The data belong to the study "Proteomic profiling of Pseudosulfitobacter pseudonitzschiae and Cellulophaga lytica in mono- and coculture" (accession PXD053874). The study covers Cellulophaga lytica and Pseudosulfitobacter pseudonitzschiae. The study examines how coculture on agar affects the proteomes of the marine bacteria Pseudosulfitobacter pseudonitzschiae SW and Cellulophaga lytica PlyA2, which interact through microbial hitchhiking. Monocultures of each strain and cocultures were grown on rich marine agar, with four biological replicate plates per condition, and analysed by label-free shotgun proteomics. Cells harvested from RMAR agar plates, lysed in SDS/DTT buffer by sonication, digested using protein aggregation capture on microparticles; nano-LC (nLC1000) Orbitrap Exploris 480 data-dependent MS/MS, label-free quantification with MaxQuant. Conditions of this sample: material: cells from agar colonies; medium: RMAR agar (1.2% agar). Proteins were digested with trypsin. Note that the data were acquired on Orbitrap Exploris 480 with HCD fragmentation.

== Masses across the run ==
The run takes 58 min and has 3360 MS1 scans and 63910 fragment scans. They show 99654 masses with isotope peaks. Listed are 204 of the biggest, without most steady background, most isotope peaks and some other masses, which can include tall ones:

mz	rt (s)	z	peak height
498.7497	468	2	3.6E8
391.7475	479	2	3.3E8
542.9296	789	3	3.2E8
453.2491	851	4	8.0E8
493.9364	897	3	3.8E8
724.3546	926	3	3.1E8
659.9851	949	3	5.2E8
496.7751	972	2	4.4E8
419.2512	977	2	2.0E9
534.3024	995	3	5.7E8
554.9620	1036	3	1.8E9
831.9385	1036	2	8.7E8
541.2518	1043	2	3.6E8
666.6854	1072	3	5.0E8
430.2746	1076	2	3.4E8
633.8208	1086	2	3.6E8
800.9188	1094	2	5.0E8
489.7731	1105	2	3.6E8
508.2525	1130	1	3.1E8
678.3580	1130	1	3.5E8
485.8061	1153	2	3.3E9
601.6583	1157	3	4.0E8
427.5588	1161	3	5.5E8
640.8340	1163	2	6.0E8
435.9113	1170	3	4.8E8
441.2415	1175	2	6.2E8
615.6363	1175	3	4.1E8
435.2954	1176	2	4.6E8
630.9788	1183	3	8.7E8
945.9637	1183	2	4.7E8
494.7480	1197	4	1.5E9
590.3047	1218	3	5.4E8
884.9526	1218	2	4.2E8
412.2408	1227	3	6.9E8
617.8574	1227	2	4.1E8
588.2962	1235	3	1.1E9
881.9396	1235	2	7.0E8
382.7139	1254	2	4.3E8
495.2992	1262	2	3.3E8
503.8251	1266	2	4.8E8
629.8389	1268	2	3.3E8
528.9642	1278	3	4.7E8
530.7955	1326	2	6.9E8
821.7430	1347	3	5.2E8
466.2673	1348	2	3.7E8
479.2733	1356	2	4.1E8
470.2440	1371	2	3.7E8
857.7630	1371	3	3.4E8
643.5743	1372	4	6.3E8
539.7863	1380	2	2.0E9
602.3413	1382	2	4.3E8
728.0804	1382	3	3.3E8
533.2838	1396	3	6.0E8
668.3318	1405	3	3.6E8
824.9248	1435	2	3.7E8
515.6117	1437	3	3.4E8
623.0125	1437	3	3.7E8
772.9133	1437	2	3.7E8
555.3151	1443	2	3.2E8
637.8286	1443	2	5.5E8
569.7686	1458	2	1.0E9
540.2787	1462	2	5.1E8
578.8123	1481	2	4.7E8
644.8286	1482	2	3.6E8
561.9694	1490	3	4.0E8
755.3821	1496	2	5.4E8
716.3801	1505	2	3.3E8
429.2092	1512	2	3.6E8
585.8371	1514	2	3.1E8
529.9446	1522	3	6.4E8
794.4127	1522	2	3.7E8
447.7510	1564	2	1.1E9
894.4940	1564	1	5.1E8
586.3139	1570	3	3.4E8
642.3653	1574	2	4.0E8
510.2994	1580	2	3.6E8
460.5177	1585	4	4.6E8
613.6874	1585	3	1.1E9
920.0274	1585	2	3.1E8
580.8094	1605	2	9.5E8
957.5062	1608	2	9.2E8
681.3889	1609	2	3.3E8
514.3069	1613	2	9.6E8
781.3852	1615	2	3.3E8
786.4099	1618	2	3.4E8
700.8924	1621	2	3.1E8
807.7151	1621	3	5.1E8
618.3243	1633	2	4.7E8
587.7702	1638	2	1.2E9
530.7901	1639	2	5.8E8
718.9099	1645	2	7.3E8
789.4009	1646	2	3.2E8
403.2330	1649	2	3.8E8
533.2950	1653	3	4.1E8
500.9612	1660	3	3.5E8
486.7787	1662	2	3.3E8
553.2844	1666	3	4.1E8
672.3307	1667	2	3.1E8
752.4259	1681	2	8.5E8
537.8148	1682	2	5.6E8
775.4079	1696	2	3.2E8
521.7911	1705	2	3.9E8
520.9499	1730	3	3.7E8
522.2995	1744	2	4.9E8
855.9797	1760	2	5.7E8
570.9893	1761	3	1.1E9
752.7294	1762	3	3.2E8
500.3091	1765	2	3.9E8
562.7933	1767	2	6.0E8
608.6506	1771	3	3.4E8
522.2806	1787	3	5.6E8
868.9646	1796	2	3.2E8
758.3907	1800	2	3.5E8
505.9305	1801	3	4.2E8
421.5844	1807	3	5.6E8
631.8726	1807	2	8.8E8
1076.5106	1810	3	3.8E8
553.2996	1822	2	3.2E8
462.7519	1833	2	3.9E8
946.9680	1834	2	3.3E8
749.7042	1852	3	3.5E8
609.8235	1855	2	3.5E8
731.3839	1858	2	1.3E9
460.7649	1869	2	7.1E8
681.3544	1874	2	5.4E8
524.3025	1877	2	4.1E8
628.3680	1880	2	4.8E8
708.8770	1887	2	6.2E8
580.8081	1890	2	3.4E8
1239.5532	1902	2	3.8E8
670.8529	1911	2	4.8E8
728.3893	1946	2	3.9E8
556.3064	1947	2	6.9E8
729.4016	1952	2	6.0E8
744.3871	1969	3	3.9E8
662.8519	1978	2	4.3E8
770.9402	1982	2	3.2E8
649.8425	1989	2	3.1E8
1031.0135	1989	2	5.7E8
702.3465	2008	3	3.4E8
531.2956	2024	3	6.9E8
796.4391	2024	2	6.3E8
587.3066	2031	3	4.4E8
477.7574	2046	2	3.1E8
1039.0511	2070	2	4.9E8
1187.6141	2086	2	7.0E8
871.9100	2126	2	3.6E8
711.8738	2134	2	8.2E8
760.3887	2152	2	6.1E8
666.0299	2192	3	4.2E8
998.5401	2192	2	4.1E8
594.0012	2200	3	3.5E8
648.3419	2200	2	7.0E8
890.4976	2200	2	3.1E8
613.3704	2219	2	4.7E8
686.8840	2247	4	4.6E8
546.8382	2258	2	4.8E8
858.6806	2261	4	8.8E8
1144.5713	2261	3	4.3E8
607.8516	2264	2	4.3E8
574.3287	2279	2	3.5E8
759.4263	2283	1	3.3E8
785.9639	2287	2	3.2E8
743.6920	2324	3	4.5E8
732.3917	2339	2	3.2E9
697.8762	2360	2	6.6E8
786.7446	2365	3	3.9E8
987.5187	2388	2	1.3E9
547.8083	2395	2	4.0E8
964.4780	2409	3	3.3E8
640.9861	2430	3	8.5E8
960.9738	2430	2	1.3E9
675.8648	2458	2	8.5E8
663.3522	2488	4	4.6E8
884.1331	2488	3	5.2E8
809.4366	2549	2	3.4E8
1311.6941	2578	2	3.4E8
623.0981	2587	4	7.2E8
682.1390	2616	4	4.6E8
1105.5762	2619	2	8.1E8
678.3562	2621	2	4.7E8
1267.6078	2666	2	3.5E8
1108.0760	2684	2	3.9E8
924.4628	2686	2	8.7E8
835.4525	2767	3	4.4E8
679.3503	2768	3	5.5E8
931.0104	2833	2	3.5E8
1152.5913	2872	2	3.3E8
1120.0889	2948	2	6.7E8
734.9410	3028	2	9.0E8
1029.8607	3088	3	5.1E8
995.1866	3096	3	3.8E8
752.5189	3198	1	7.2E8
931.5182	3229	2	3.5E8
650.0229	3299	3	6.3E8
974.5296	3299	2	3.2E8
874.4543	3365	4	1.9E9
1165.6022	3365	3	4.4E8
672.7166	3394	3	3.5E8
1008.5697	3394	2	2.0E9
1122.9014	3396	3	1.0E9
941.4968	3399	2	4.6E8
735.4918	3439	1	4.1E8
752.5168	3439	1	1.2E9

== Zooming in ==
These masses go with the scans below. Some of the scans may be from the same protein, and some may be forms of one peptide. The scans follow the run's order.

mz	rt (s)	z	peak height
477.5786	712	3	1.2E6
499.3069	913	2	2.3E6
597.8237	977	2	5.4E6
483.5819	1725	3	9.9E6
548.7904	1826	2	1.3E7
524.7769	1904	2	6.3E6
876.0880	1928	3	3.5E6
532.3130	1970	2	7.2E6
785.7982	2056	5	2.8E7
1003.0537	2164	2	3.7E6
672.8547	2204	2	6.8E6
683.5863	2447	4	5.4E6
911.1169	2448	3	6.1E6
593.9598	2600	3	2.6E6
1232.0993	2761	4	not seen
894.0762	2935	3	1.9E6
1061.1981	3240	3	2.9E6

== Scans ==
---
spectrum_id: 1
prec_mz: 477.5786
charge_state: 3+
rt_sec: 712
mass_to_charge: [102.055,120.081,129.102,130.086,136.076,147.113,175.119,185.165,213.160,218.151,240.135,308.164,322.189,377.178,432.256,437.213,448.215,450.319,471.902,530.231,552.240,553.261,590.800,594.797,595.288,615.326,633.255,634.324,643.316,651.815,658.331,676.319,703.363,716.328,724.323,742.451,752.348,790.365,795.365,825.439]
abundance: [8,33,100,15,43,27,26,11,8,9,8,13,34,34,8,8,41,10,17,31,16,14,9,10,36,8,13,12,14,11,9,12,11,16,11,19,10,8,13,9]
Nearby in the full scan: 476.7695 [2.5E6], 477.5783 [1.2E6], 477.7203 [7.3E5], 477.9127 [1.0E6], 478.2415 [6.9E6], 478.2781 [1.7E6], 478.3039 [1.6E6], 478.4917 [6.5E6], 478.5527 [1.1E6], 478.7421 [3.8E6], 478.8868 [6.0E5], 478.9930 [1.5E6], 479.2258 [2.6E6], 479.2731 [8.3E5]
Interpretation: KTDKELYDYQK
Certainty: strong
Protein: Type III restriction protein res subunit (Celly_2794, F0RB34)
Interpreted peaks:
m/z 129.10: y1-H2O
m/z 136.08: immonium Y
m/z 147.11: y1
m/z 471.90: prec-NH3+++
m/z 716.33: y5
m/z 130.09: y1-NH3
m/z 553.26: y4
m/z 651.82: y10++
m/z 102.06: immonium E

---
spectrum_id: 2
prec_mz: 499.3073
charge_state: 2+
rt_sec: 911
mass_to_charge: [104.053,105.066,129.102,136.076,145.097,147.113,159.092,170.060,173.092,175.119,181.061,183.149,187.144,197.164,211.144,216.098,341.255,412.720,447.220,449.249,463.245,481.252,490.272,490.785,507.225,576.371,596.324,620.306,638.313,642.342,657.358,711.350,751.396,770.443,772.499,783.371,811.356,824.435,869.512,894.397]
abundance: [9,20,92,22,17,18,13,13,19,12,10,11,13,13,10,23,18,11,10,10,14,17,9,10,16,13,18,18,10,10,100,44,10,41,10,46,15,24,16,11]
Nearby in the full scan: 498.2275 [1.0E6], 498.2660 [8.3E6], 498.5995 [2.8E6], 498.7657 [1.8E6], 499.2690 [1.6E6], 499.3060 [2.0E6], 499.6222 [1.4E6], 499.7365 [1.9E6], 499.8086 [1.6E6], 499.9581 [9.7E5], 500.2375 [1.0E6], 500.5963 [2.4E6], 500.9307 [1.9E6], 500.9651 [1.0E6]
Interpretation: KVLIMTHR
Certainty: weak
Protein: Type III restriction protein res subunit (Celly_2794, F0RB34), if the peptide is right
Interpreted peaks:
m/z 657.36: y5
m/z 770.44: y6
m/z 341.26: b3
m/z 869.51: y7
m/z 175.12: y1
m/z 211.14: b2-NH3
m/z 104.05: immonium M

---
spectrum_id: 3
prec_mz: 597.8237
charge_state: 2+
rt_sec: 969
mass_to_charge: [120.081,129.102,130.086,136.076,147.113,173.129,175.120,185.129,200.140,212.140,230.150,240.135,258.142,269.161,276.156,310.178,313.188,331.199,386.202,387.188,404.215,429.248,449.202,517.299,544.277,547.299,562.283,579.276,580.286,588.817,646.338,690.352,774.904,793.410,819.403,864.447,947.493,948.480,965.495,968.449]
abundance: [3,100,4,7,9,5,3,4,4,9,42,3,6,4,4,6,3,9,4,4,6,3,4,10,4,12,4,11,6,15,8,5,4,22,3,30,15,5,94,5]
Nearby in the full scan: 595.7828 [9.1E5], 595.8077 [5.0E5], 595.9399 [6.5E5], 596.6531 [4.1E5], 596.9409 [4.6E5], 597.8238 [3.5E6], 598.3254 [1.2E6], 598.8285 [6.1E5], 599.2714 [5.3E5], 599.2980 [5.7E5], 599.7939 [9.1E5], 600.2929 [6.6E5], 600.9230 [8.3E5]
Interpretation: TKTAFELQEK
Certainty: very strong
Protein: Type III restriction protein res subunit (Celly_2794, F0RB34)
Interpreted peaks:
m/z 129.10: y1-H2O
m/z 965.50: y8
m/z 230.15: b2
m/z 864.45: y7
m/z 793.41: y6
m/z 588.82: prec-H2O++
m/z 947.49: y8-H2O
m/z 547.30: y9++
m/z 517.30: y4
m/z 331.20: b3
m/z 147.11: y1
m/z 212.14: b2-H2O
m/z 646.34: y5
m/z 404.22: y3
m/z 258.14: y2-H2O
m/z 449.20: internal TAFE
m/z 276.16: y2
m/z 387.19: y3-NH3
m/z 130.09: y1-NH3
m/z 386.20: y3-H2O
m/z 313.19: b3-H2O
m/z 120.08: immonium F

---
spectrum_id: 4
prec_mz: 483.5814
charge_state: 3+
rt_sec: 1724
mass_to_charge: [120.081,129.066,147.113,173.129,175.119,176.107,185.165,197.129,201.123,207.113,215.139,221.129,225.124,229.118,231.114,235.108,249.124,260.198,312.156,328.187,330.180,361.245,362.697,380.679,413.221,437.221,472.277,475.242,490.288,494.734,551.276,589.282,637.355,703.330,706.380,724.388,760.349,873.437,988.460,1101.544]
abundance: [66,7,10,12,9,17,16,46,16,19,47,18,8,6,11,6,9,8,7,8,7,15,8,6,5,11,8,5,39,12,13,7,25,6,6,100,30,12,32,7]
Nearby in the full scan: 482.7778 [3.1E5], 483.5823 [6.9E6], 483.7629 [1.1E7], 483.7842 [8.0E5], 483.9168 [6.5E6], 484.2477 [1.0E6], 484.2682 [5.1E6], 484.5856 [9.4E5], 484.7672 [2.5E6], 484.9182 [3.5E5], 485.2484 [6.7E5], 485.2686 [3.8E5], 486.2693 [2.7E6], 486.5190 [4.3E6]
Interpretation: FTVIDLGNNYHR
Certainty: very strong
Protein: Type III restriction protein res subunit (Celly_2794, F0RB34)
Interpreted peaks:
m/z 120.08: immonium F
m/z 988.46: y8
m/z 760.35: y6
m/z 221.13: a2
m/z 551.28: y9++
m/z 873.44: y7
m/z 494.73: y8++
m/z 437.22: y7++
m/z 231.11: b2-H2O
m/z 249.12: b2
m/z 175.12: y1
m/z 328.19: internal VID
m/z 1101.54: y9
m/z 330.18: b3-H2O
m/z 589.28: y4
m/z 703.33: y5
m/z 380.68: y6++
m/z 475.24: y3
Apparently also in the isolation window: EISFETLK, 2+, precursor 483.76. Ions: y1 147.11, y2 260.20, y3 361.25, y4 490.29, y5 637.36, y6 724.39

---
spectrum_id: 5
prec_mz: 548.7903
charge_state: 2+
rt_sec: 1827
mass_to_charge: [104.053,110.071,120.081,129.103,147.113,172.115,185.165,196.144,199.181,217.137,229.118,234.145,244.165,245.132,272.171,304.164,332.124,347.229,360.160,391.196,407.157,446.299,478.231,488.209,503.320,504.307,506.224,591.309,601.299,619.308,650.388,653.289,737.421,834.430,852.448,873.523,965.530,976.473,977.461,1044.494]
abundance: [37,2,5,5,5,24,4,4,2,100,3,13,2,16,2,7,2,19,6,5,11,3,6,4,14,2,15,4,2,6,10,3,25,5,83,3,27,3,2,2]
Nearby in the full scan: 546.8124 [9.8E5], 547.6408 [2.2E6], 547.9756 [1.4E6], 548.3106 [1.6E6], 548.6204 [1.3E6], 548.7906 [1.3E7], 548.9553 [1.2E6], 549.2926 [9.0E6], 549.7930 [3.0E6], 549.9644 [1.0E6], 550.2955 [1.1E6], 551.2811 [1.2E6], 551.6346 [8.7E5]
Interpretation: MLDSFGVISK
Certainty: very strong
Protein: Type III restriction protein res subunit (Celly_2794, F0RB34)
Interpreted peaks:
m/z 217.14: a2
m/z 852.45: y8
m/z 104.05: immonium M
m/z 965.53: y9
m/z 737.42: y7
m/z 347.23: y3
m/z 245.13: b2
m/z 503.32: y5
m/z 234.15: y2
m/z 407.16: internal DSFG
m/z 650.39: y6
m/z 304.16: internal FGV
m/z 360.16: b3
m/z 147.11: y1
m/z 120.08: immonium F
m/z 391.20: internal SFGV
m/z 129.10: y1-H2O
m/z 834.43: y8-H2O
m/z 446.30: y4
m/z 229.12: internal LD

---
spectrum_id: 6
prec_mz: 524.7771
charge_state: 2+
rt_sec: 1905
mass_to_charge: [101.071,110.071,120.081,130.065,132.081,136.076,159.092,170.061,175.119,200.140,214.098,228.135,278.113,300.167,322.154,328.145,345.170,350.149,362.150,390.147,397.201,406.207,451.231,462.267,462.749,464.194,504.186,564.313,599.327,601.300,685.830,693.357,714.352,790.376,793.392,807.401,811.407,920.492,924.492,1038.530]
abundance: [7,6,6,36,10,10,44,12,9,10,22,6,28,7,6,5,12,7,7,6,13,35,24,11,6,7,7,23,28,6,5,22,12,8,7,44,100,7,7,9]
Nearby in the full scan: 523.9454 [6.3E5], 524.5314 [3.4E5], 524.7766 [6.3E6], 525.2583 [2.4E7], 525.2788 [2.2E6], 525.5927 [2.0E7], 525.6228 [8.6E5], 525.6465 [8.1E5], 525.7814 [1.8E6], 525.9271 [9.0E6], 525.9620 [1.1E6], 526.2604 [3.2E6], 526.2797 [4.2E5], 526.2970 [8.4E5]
Interpretation: GALNEIFER
Certainty: very strong
Protein: Type III restriction protein res subunit (Celly_2794, F0RB34)
Interpreted peaks:
m/z 807.40: y6
m/z 451.23: y3
m/z 564.31: y4
m/z 693.36: y5
m/z 175.12: y1
m/z 790.38: y6-NH3
m/z 101.07: a2
m/z 920.49: y7
m/z 120.08: immonium F
Apparently also in the isolation window: WWYNIPDHTVSR, 3+, precursor 525.26. Ions: y4 462.27, y5 599.33, y6 714.35, y7 811.41, y8 924.49, y9 1038.53

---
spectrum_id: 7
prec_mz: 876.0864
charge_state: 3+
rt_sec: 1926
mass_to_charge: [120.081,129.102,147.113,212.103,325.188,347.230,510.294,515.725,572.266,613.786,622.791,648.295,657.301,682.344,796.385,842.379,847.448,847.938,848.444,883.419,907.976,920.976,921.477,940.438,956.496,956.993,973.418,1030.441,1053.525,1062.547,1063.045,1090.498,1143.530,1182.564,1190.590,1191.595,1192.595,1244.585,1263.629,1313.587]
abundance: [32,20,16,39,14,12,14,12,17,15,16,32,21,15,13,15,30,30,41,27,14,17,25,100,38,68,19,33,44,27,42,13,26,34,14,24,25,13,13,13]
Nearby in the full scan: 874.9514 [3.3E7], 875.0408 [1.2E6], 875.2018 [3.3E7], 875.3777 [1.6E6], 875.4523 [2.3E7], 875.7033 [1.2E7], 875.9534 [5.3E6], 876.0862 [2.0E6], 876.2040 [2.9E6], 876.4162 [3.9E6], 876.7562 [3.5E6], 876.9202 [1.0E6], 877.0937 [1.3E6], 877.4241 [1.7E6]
Interpretation: AEVHQYNMGLTSLEIGSNGDYTVK
Certainty: very strong
Protein: Type III restriction protein res subunit (Celly_2794, F0RB34)
Interpreted peaks:
m/z 940.44: y9
m/z 1053.53: y10
m/z 1182.56: y11
m/z 1030.44: b9
m/z 883.42: y8
m/z 1143.53: b10
m/z 657.30: b12-H2O++
m/z 129.10: y1-H2O
m/z 973.42: b8
m/z 572.27: b10++
m/z 147.11: y1
m/z 622.79: b11++
m/z 682.34: y6
m/z 842.38: b7
m/z 613.79: b11-H2O++
m/z 510.29: y4
m/z 796.39: y7
m/z 1244.59: b11
m/z 1313.59: b12-H2O
m/z 515.73: b9++
m/z 347.23: y3

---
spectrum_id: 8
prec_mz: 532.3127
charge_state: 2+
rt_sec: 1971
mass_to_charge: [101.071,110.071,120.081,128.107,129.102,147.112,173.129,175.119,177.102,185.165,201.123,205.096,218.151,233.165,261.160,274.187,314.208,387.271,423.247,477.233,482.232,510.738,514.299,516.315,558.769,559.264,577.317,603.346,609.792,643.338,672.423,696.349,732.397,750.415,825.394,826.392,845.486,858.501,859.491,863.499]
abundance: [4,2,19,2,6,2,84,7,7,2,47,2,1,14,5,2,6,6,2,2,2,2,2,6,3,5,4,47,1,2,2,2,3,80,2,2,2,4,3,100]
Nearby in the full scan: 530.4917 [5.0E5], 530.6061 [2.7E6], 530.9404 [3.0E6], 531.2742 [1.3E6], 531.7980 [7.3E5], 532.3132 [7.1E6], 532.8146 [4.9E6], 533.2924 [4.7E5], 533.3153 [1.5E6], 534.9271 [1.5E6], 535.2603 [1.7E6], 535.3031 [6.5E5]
Interpretation: TVIFSEIVR
Certainty: very strong
Protein: Type III restriction protein res subunit (Celly_2794, F0RB34)
Interpreted peaks:
m/z 863.50: y7
m/z 173.13: a2
m/z 750.42: y6
m/z 201.12: b2
m/z 603.35: y5
m/z 120.08: immonium F
m/z 233.17: internal IF-CO
m/z 175.12: y1
m/z 314.21: b3
m/z 516.32: y4
m/z 387.27: y3
m/z 261.16: internal IF
m/z 477.23: internal IFSE
m/z 274.19: y2
m/z 845.49: y7-H2O
m/z 423.25: y7-H2O++

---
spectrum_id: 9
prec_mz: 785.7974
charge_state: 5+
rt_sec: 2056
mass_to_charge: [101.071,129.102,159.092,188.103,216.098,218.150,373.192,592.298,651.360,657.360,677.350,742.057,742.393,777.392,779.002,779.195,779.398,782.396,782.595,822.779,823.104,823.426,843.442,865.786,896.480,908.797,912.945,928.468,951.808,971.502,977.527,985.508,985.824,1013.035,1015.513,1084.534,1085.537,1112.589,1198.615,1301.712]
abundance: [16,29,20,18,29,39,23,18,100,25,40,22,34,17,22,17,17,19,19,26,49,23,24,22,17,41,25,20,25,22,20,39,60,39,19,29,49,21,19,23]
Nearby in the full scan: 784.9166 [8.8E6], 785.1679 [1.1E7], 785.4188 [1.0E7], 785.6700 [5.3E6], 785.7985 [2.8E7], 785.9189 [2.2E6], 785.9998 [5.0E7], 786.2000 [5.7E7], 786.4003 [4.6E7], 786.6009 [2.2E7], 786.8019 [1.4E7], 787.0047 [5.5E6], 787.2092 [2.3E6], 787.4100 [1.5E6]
Interpretation: unassigned

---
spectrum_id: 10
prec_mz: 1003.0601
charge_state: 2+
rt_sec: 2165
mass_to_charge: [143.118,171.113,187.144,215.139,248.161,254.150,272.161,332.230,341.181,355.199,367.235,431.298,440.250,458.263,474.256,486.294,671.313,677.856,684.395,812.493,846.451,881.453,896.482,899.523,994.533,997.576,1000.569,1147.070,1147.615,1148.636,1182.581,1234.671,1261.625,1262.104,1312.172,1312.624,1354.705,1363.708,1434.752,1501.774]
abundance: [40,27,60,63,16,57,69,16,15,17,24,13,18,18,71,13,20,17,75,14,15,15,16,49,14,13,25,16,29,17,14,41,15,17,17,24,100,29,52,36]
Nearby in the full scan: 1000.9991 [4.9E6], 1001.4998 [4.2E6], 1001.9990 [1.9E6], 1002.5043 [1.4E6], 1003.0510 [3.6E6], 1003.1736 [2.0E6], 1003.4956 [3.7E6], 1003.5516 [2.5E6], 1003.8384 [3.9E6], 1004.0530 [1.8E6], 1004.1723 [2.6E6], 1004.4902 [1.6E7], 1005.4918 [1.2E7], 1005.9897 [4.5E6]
Interpretation: unidentified

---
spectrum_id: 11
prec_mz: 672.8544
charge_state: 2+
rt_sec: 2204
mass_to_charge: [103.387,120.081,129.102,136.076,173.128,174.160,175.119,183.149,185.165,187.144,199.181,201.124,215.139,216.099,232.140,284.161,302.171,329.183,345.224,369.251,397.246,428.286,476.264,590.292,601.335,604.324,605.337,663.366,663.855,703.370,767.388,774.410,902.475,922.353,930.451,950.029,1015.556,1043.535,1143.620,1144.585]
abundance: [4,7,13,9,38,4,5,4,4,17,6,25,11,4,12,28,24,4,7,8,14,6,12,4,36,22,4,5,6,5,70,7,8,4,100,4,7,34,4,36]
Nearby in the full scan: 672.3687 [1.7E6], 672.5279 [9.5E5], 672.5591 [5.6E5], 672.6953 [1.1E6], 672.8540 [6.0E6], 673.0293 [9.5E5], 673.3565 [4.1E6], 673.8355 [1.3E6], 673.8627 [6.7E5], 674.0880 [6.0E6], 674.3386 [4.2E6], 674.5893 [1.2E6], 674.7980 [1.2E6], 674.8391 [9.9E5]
Interpretation: SLTLYYQMIGR
Certainty: very strong
Protein: Type III restriction protein res subunit (Celly_2794, F0RB34)
Interpreted peaks:
m/z 930.45: y7
m/z 767.39: y6
m/z 173.13: a2
m/z 1144.59: y9
m/z 1043.54: y8
m/z 284.16: b3-H2O
m/z 201.12: b2
m/z 302.17: b3
m/z 604.32: y5
m/z 187.14: internal LT-CO
m/z 397.25: b4-H2O
m/z 232.14: y2
m/z 476.26: y4
m/z 215.14: internal LT
m/z 136.08: immonium Y
m/z 345.22: y3
m/z 175.12: y1

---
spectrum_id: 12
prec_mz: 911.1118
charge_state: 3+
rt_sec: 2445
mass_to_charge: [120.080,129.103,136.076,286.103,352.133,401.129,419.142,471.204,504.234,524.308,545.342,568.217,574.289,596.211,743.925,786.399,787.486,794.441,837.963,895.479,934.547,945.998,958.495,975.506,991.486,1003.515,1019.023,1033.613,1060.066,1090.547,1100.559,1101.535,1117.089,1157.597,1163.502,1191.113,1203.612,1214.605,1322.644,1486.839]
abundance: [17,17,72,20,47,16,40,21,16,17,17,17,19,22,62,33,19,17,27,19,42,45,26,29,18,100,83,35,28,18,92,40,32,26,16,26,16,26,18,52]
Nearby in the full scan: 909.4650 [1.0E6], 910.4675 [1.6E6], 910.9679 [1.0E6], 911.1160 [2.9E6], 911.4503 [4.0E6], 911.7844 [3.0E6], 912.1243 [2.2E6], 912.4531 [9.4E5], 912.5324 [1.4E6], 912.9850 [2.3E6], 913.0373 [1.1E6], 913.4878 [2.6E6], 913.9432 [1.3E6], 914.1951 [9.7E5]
Interpretation: SSEDLYSSTAMLDKLVEAYKEHSK
Certainty: strong
Protein: Type III restriction protein res subunit (Celly_2794, F0RB34)
Interpreted peaks:
m/z 1100.56: y19++
m/z 1019.02: y18++
m/z 136.08: immonium Y
m/z 419.14: b4
m/z 975.51: y17++
m/z 1214.61: y21++
m/z 286.10: b3-H2O
m/z 991.49: y8
m/z 1090.55: y9
m/z 1322.64: y23++
m/z 129.10: y1-H2O
m/z 401.13: b4-H2O
Apparently also in the isolation window: MGYFNIDTDSTPENLVFNKTVGLR, 3+, precursor 911.12. Ions: b3 352.13, y5 545.34, y8 934.55, y9 1033.61, y13 1486.84

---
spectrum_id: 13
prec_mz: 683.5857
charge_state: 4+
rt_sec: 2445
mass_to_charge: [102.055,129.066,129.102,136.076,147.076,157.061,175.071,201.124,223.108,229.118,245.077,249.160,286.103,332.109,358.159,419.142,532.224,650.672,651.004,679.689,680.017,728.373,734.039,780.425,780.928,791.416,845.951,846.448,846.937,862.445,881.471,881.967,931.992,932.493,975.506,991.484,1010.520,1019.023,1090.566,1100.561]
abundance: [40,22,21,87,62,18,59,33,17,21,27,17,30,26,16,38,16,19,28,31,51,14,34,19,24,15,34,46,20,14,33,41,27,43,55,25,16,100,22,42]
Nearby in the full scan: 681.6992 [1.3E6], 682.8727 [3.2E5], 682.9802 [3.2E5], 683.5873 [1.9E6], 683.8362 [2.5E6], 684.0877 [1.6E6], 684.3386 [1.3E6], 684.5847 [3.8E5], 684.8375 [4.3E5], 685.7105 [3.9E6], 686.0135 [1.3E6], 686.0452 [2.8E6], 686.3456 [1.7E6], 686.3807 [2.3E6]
The same neutral mass as scan 12, at another charge and at about the same time. Shared peaks include that scan's b4, y8, y9, y17++, y18++ and y19++.
Interpretation: SSEDLYSSTAMLDKLVEAYKEHSK
Certainty: very strong
Protein: Type III restriction protein res subunit (Celly_2794, F0RB34)
Interpreted peaks:
m/z 1019.02: y18++
m/z 136.08: immonium Y
m/z 147.08: a2
m/z 175.07: b2
m/z 975.51: y17++
m/z 846.45: y14++ 13C
m/z 932.49: y16++ 13C
m/z 1100.56: y19++
m/z 881.97: y15++ 13C
m/z 102.06: immonium E
m/z 419.14: b4
m/z 734.04: y19+++
m/z 845.95: y14++
m/z 201.12: internal DL-CO
m/z 881.47: y15++
m/z 679.69: y18+++
m/z 286.10: b3-H2O
m/z 651.00: y17+++ 13C
m/z 245.08: internal ED
m/z 931.99: y16++
m/z 332.11: internal SED
m/z 991.48: y8
m/z 780.93: y13++ 13C
m/z 1090.57: y9
m/z 129.10: y1-H2O
m/z 229.12: internal DL
m/z 650.67: y17+++
m/z 780.43: y13++
m/z 157.06: b2-H2O
m/z 532.22: b5
m/z 1010.52: y18-NH3++
m/z 358.16: internal EDL
m/z 791.42: y6
m/z 862.45: y7

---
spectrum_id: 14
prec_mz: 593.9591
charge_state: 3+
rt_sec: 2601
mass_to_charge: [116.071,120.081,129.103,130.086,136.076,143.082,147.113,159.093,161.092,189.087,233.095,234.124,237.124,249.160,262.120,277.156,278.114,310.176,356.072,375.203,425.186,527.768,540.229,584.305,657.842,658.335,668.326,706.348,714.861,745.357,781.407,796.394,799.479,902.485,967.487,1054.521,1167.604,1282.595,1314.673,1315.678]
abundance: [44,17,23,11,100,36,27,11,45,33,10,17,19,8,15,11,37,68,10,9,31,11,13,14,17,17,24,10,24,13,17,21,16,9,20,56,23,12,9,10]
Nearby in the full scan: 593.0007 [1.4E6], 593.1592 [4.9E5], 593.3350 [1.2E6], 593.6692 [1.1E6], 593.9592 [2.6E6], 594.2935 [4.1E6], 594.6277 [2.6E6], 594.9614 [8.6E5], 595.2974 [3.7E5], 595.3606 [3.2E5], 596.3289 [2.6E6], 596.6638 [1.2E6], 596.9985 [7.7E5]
Interpretation: STYNFLSWLKDDYK
Certainty: very strong
Protein: Type III restriction protein res subunit (Celly_2794, F0RB34)
Interpreted peaks:
m/z 136.08: immonium Y
m/z 310.18: y2
m/z 1054.52: y8
m/z 161.09: a2
m/z 278.11: internal YN
m/z 189.09: b2
m/z 147.11: y1
m/z 714.86: y11++
m/z 668.33: y5
m/z 1167.60: y9
m/z 129.10: y1-H2O
m/z 796.39: y12++
m/z 967.49: y7
m/z 234.12: internal NF-CO
m/z 781.41: y6
m/z 120.08: immonium F
m/z 657.84: y10++
m/z 262.12: internal NF
m/z 584.31: y9++
m/z 540.23: y4
m/z 527.77: y8++
m/z 130.09: y1-NH3
m/z 159.09: immonium W
m/z 1315.68: y10 13C
m/z 706.35: y11-NH3++
m/z 375.20: internal NFL
m/z 1314.67: y10

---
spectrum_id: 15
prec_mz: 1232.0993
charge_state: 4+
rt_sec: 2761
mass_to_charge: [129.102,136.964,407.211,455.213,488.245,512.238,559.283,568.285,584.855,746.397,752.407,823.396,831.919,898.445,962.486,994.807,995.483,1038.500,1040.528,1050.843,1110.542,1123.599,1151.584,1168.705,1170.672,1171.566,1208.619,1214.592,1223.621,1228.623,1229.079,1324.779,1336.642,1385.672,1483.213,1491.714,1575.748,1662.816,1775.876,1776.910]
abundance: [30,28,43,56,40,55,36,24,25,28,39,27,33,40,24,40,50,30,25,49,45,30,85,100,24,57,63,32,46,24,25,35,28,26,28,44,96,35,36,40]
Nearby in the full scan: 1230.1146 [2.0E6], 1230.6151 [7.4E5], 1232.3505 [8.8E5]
Interpretation: not identified

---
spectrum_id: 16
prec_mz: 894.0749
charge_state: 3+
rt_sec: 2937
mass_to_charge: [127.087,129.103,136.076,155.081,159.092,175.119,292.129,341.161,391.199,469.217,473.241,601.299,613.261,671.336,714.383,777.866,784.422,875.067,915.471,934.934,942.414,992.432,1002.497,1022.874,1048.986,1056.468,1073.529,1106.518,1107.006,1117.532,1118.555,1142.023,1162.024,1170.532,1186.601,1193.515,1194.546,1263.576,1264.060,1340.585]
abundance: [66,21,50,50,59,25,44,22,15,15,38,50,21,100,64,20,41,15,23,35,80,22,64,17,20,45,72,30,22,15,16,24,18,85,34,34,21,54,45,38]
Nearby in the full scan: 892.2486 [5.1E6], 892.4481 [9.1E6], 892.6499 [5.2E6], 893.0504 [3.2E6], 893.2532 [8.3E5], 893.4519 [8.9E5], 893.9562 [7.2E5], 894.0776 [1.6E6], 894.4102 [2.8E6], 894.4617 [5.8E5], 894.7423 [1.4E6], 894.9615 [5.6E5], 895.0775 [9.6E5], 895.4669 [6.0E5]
Interpretation: GPWGADLDWQTIFHNPNFYMDR
Certainty: very strong
Protein: Type III restriction protein res subunit (Celly_2794, F0RB34)
Interpreted peaks:
m/z 1170.53: y19++
m/z 942.41: y7
m/z 127.09: a2
m/z 159.09: immonium W
m/z 1263.58: y20++
m/z 155.08: b2
m/z 136.08: immonium Y
m/z 1056.47: y8
m/z 1340.59: y10
m/z 934.93: y14++
m/z 1193.52: y9
m/z 175.12: y1
m/z 1142.02: y18++
m/z 992.43: y15++
m/z 341.16: b3
m/z 777.87: y12++
m/z 1048.99: b18++
m/z 1162.02: y19-NH3++
m/z 875.07: y21+++
m/z 469.22: b5

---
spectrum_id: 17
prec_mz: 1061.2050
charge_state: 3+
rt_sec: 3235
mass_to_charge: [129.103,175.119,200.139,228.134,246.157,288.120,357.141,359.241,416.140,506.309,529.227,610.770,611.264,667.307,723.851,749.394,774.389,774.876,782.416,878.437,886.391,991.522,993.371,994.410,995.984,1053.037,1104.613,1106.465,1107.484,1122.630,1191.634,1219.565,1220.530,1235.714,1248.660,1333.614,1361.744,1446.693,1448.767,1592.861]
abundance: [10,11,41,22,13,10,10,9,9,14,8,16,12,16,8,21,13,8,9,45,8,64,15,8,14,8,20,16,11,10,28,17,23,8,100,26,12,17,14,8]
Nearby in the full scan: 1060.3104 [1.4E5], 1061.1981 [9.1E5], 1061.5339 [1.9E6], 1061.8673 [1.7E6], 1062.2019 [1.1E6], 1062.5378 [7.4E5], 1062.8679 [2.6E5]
Interpretation: NLPMKDNYDELITGESIGSLIENEFLAR
Certainty: strong
Protein: Type III restriction protein res subunit (Celly_2794, F0RB34)
Interpreted peaks:
m/z 1248.66: y11
m/z 991.52: y8
m/z 878.44: y7
m/z 200.14: a2
m/z 1191.63: y10
m/z 1333.61: b11
m/z 1220.53: b10
m/z 228.13: b2
m/z 749.39: y6
m/z 1104.61: y9
m/z 1446.69: b12
m/z 610.77: b10++
m/z 667.31: b11++
m/z 995.98: b18++
m/z 1448.77: y13
m/z 506.31: y4
m/z 246.16: y2
m/z 1361.74: y12
m/z 175.12: y1
m/z 288.12: internal TGE
m/z 359.24: y3
m/z 723.85: b12++

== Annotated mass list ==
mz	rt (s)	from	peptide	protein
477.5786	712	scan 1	KTDKELYDYQK	Type III restriction protein res subunit (F0RB34)
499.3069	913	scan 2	KVLIMTHR (uncertain)	Type III restriction protein res subunit (F0RB34), if the peptide is right
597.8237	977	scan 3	TKTAFELQEK	Type III restriction protein res subunit (F0RB34)
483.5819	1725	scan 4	FTVIDLGNNYHR	Type III restriction protein res subunit (F0RB34)
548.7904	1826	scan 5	MLDSFGVISK	Type III restriction protein res subunit (F0RB34)
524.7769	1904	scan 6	GALNEIFER	Type III restriction protein res subunit (F0RB34)
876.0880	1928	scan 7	AEVHQYNMGLTSLEIGSNGDYTVK	Type III restriction protein res subunit (F0RB34)
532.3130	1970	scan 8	TVIFSEIVR	Type III restriction protein res subunit (F0RB34)
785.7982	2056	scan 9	not assigned	-
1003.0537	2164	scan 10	not assigned	-
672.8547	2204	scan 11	SLTLYYQMIGR	Type III restriction protein res subunit (F0RB34)
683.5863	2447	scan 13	SSEDLYSSTAMLDKLVEAYKEHSK	Type III restriction protein res subunit (F0RB34)
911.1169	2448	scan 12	SSEDLYSSTAMLDKLVEAYKEHSK	Type III restriction protein res subunit (F0RB34)
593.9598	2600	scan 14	STYNFLSWLKDDYK	Type III restriction protein res subunit (F0RB34)
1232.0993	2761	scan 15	not assigned	-
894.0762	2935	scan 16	GPWGADLDWQTIFHNPNFYMDR	Type III restriction protein res subunit (F0RB34)
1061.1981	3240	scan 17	NLPMKDNYDELITGESIGSLIENEFLAR	Type III restriction protein res subunit (F0RB34)

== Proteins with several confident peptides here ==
- Scans 1, 3, 4, 5, 6, 7, 8, 11, 12, 13, 14, 16 and 17: 12 peptides of Type III restriction protein res subunit (Celly_2794, F0RB34). These scans cover residues 5-34, 55-63, 89-98, 174-249, 330-340, 351-362, 364-385 and 482-495 of its 520 residues. Scan 2 may belong here too.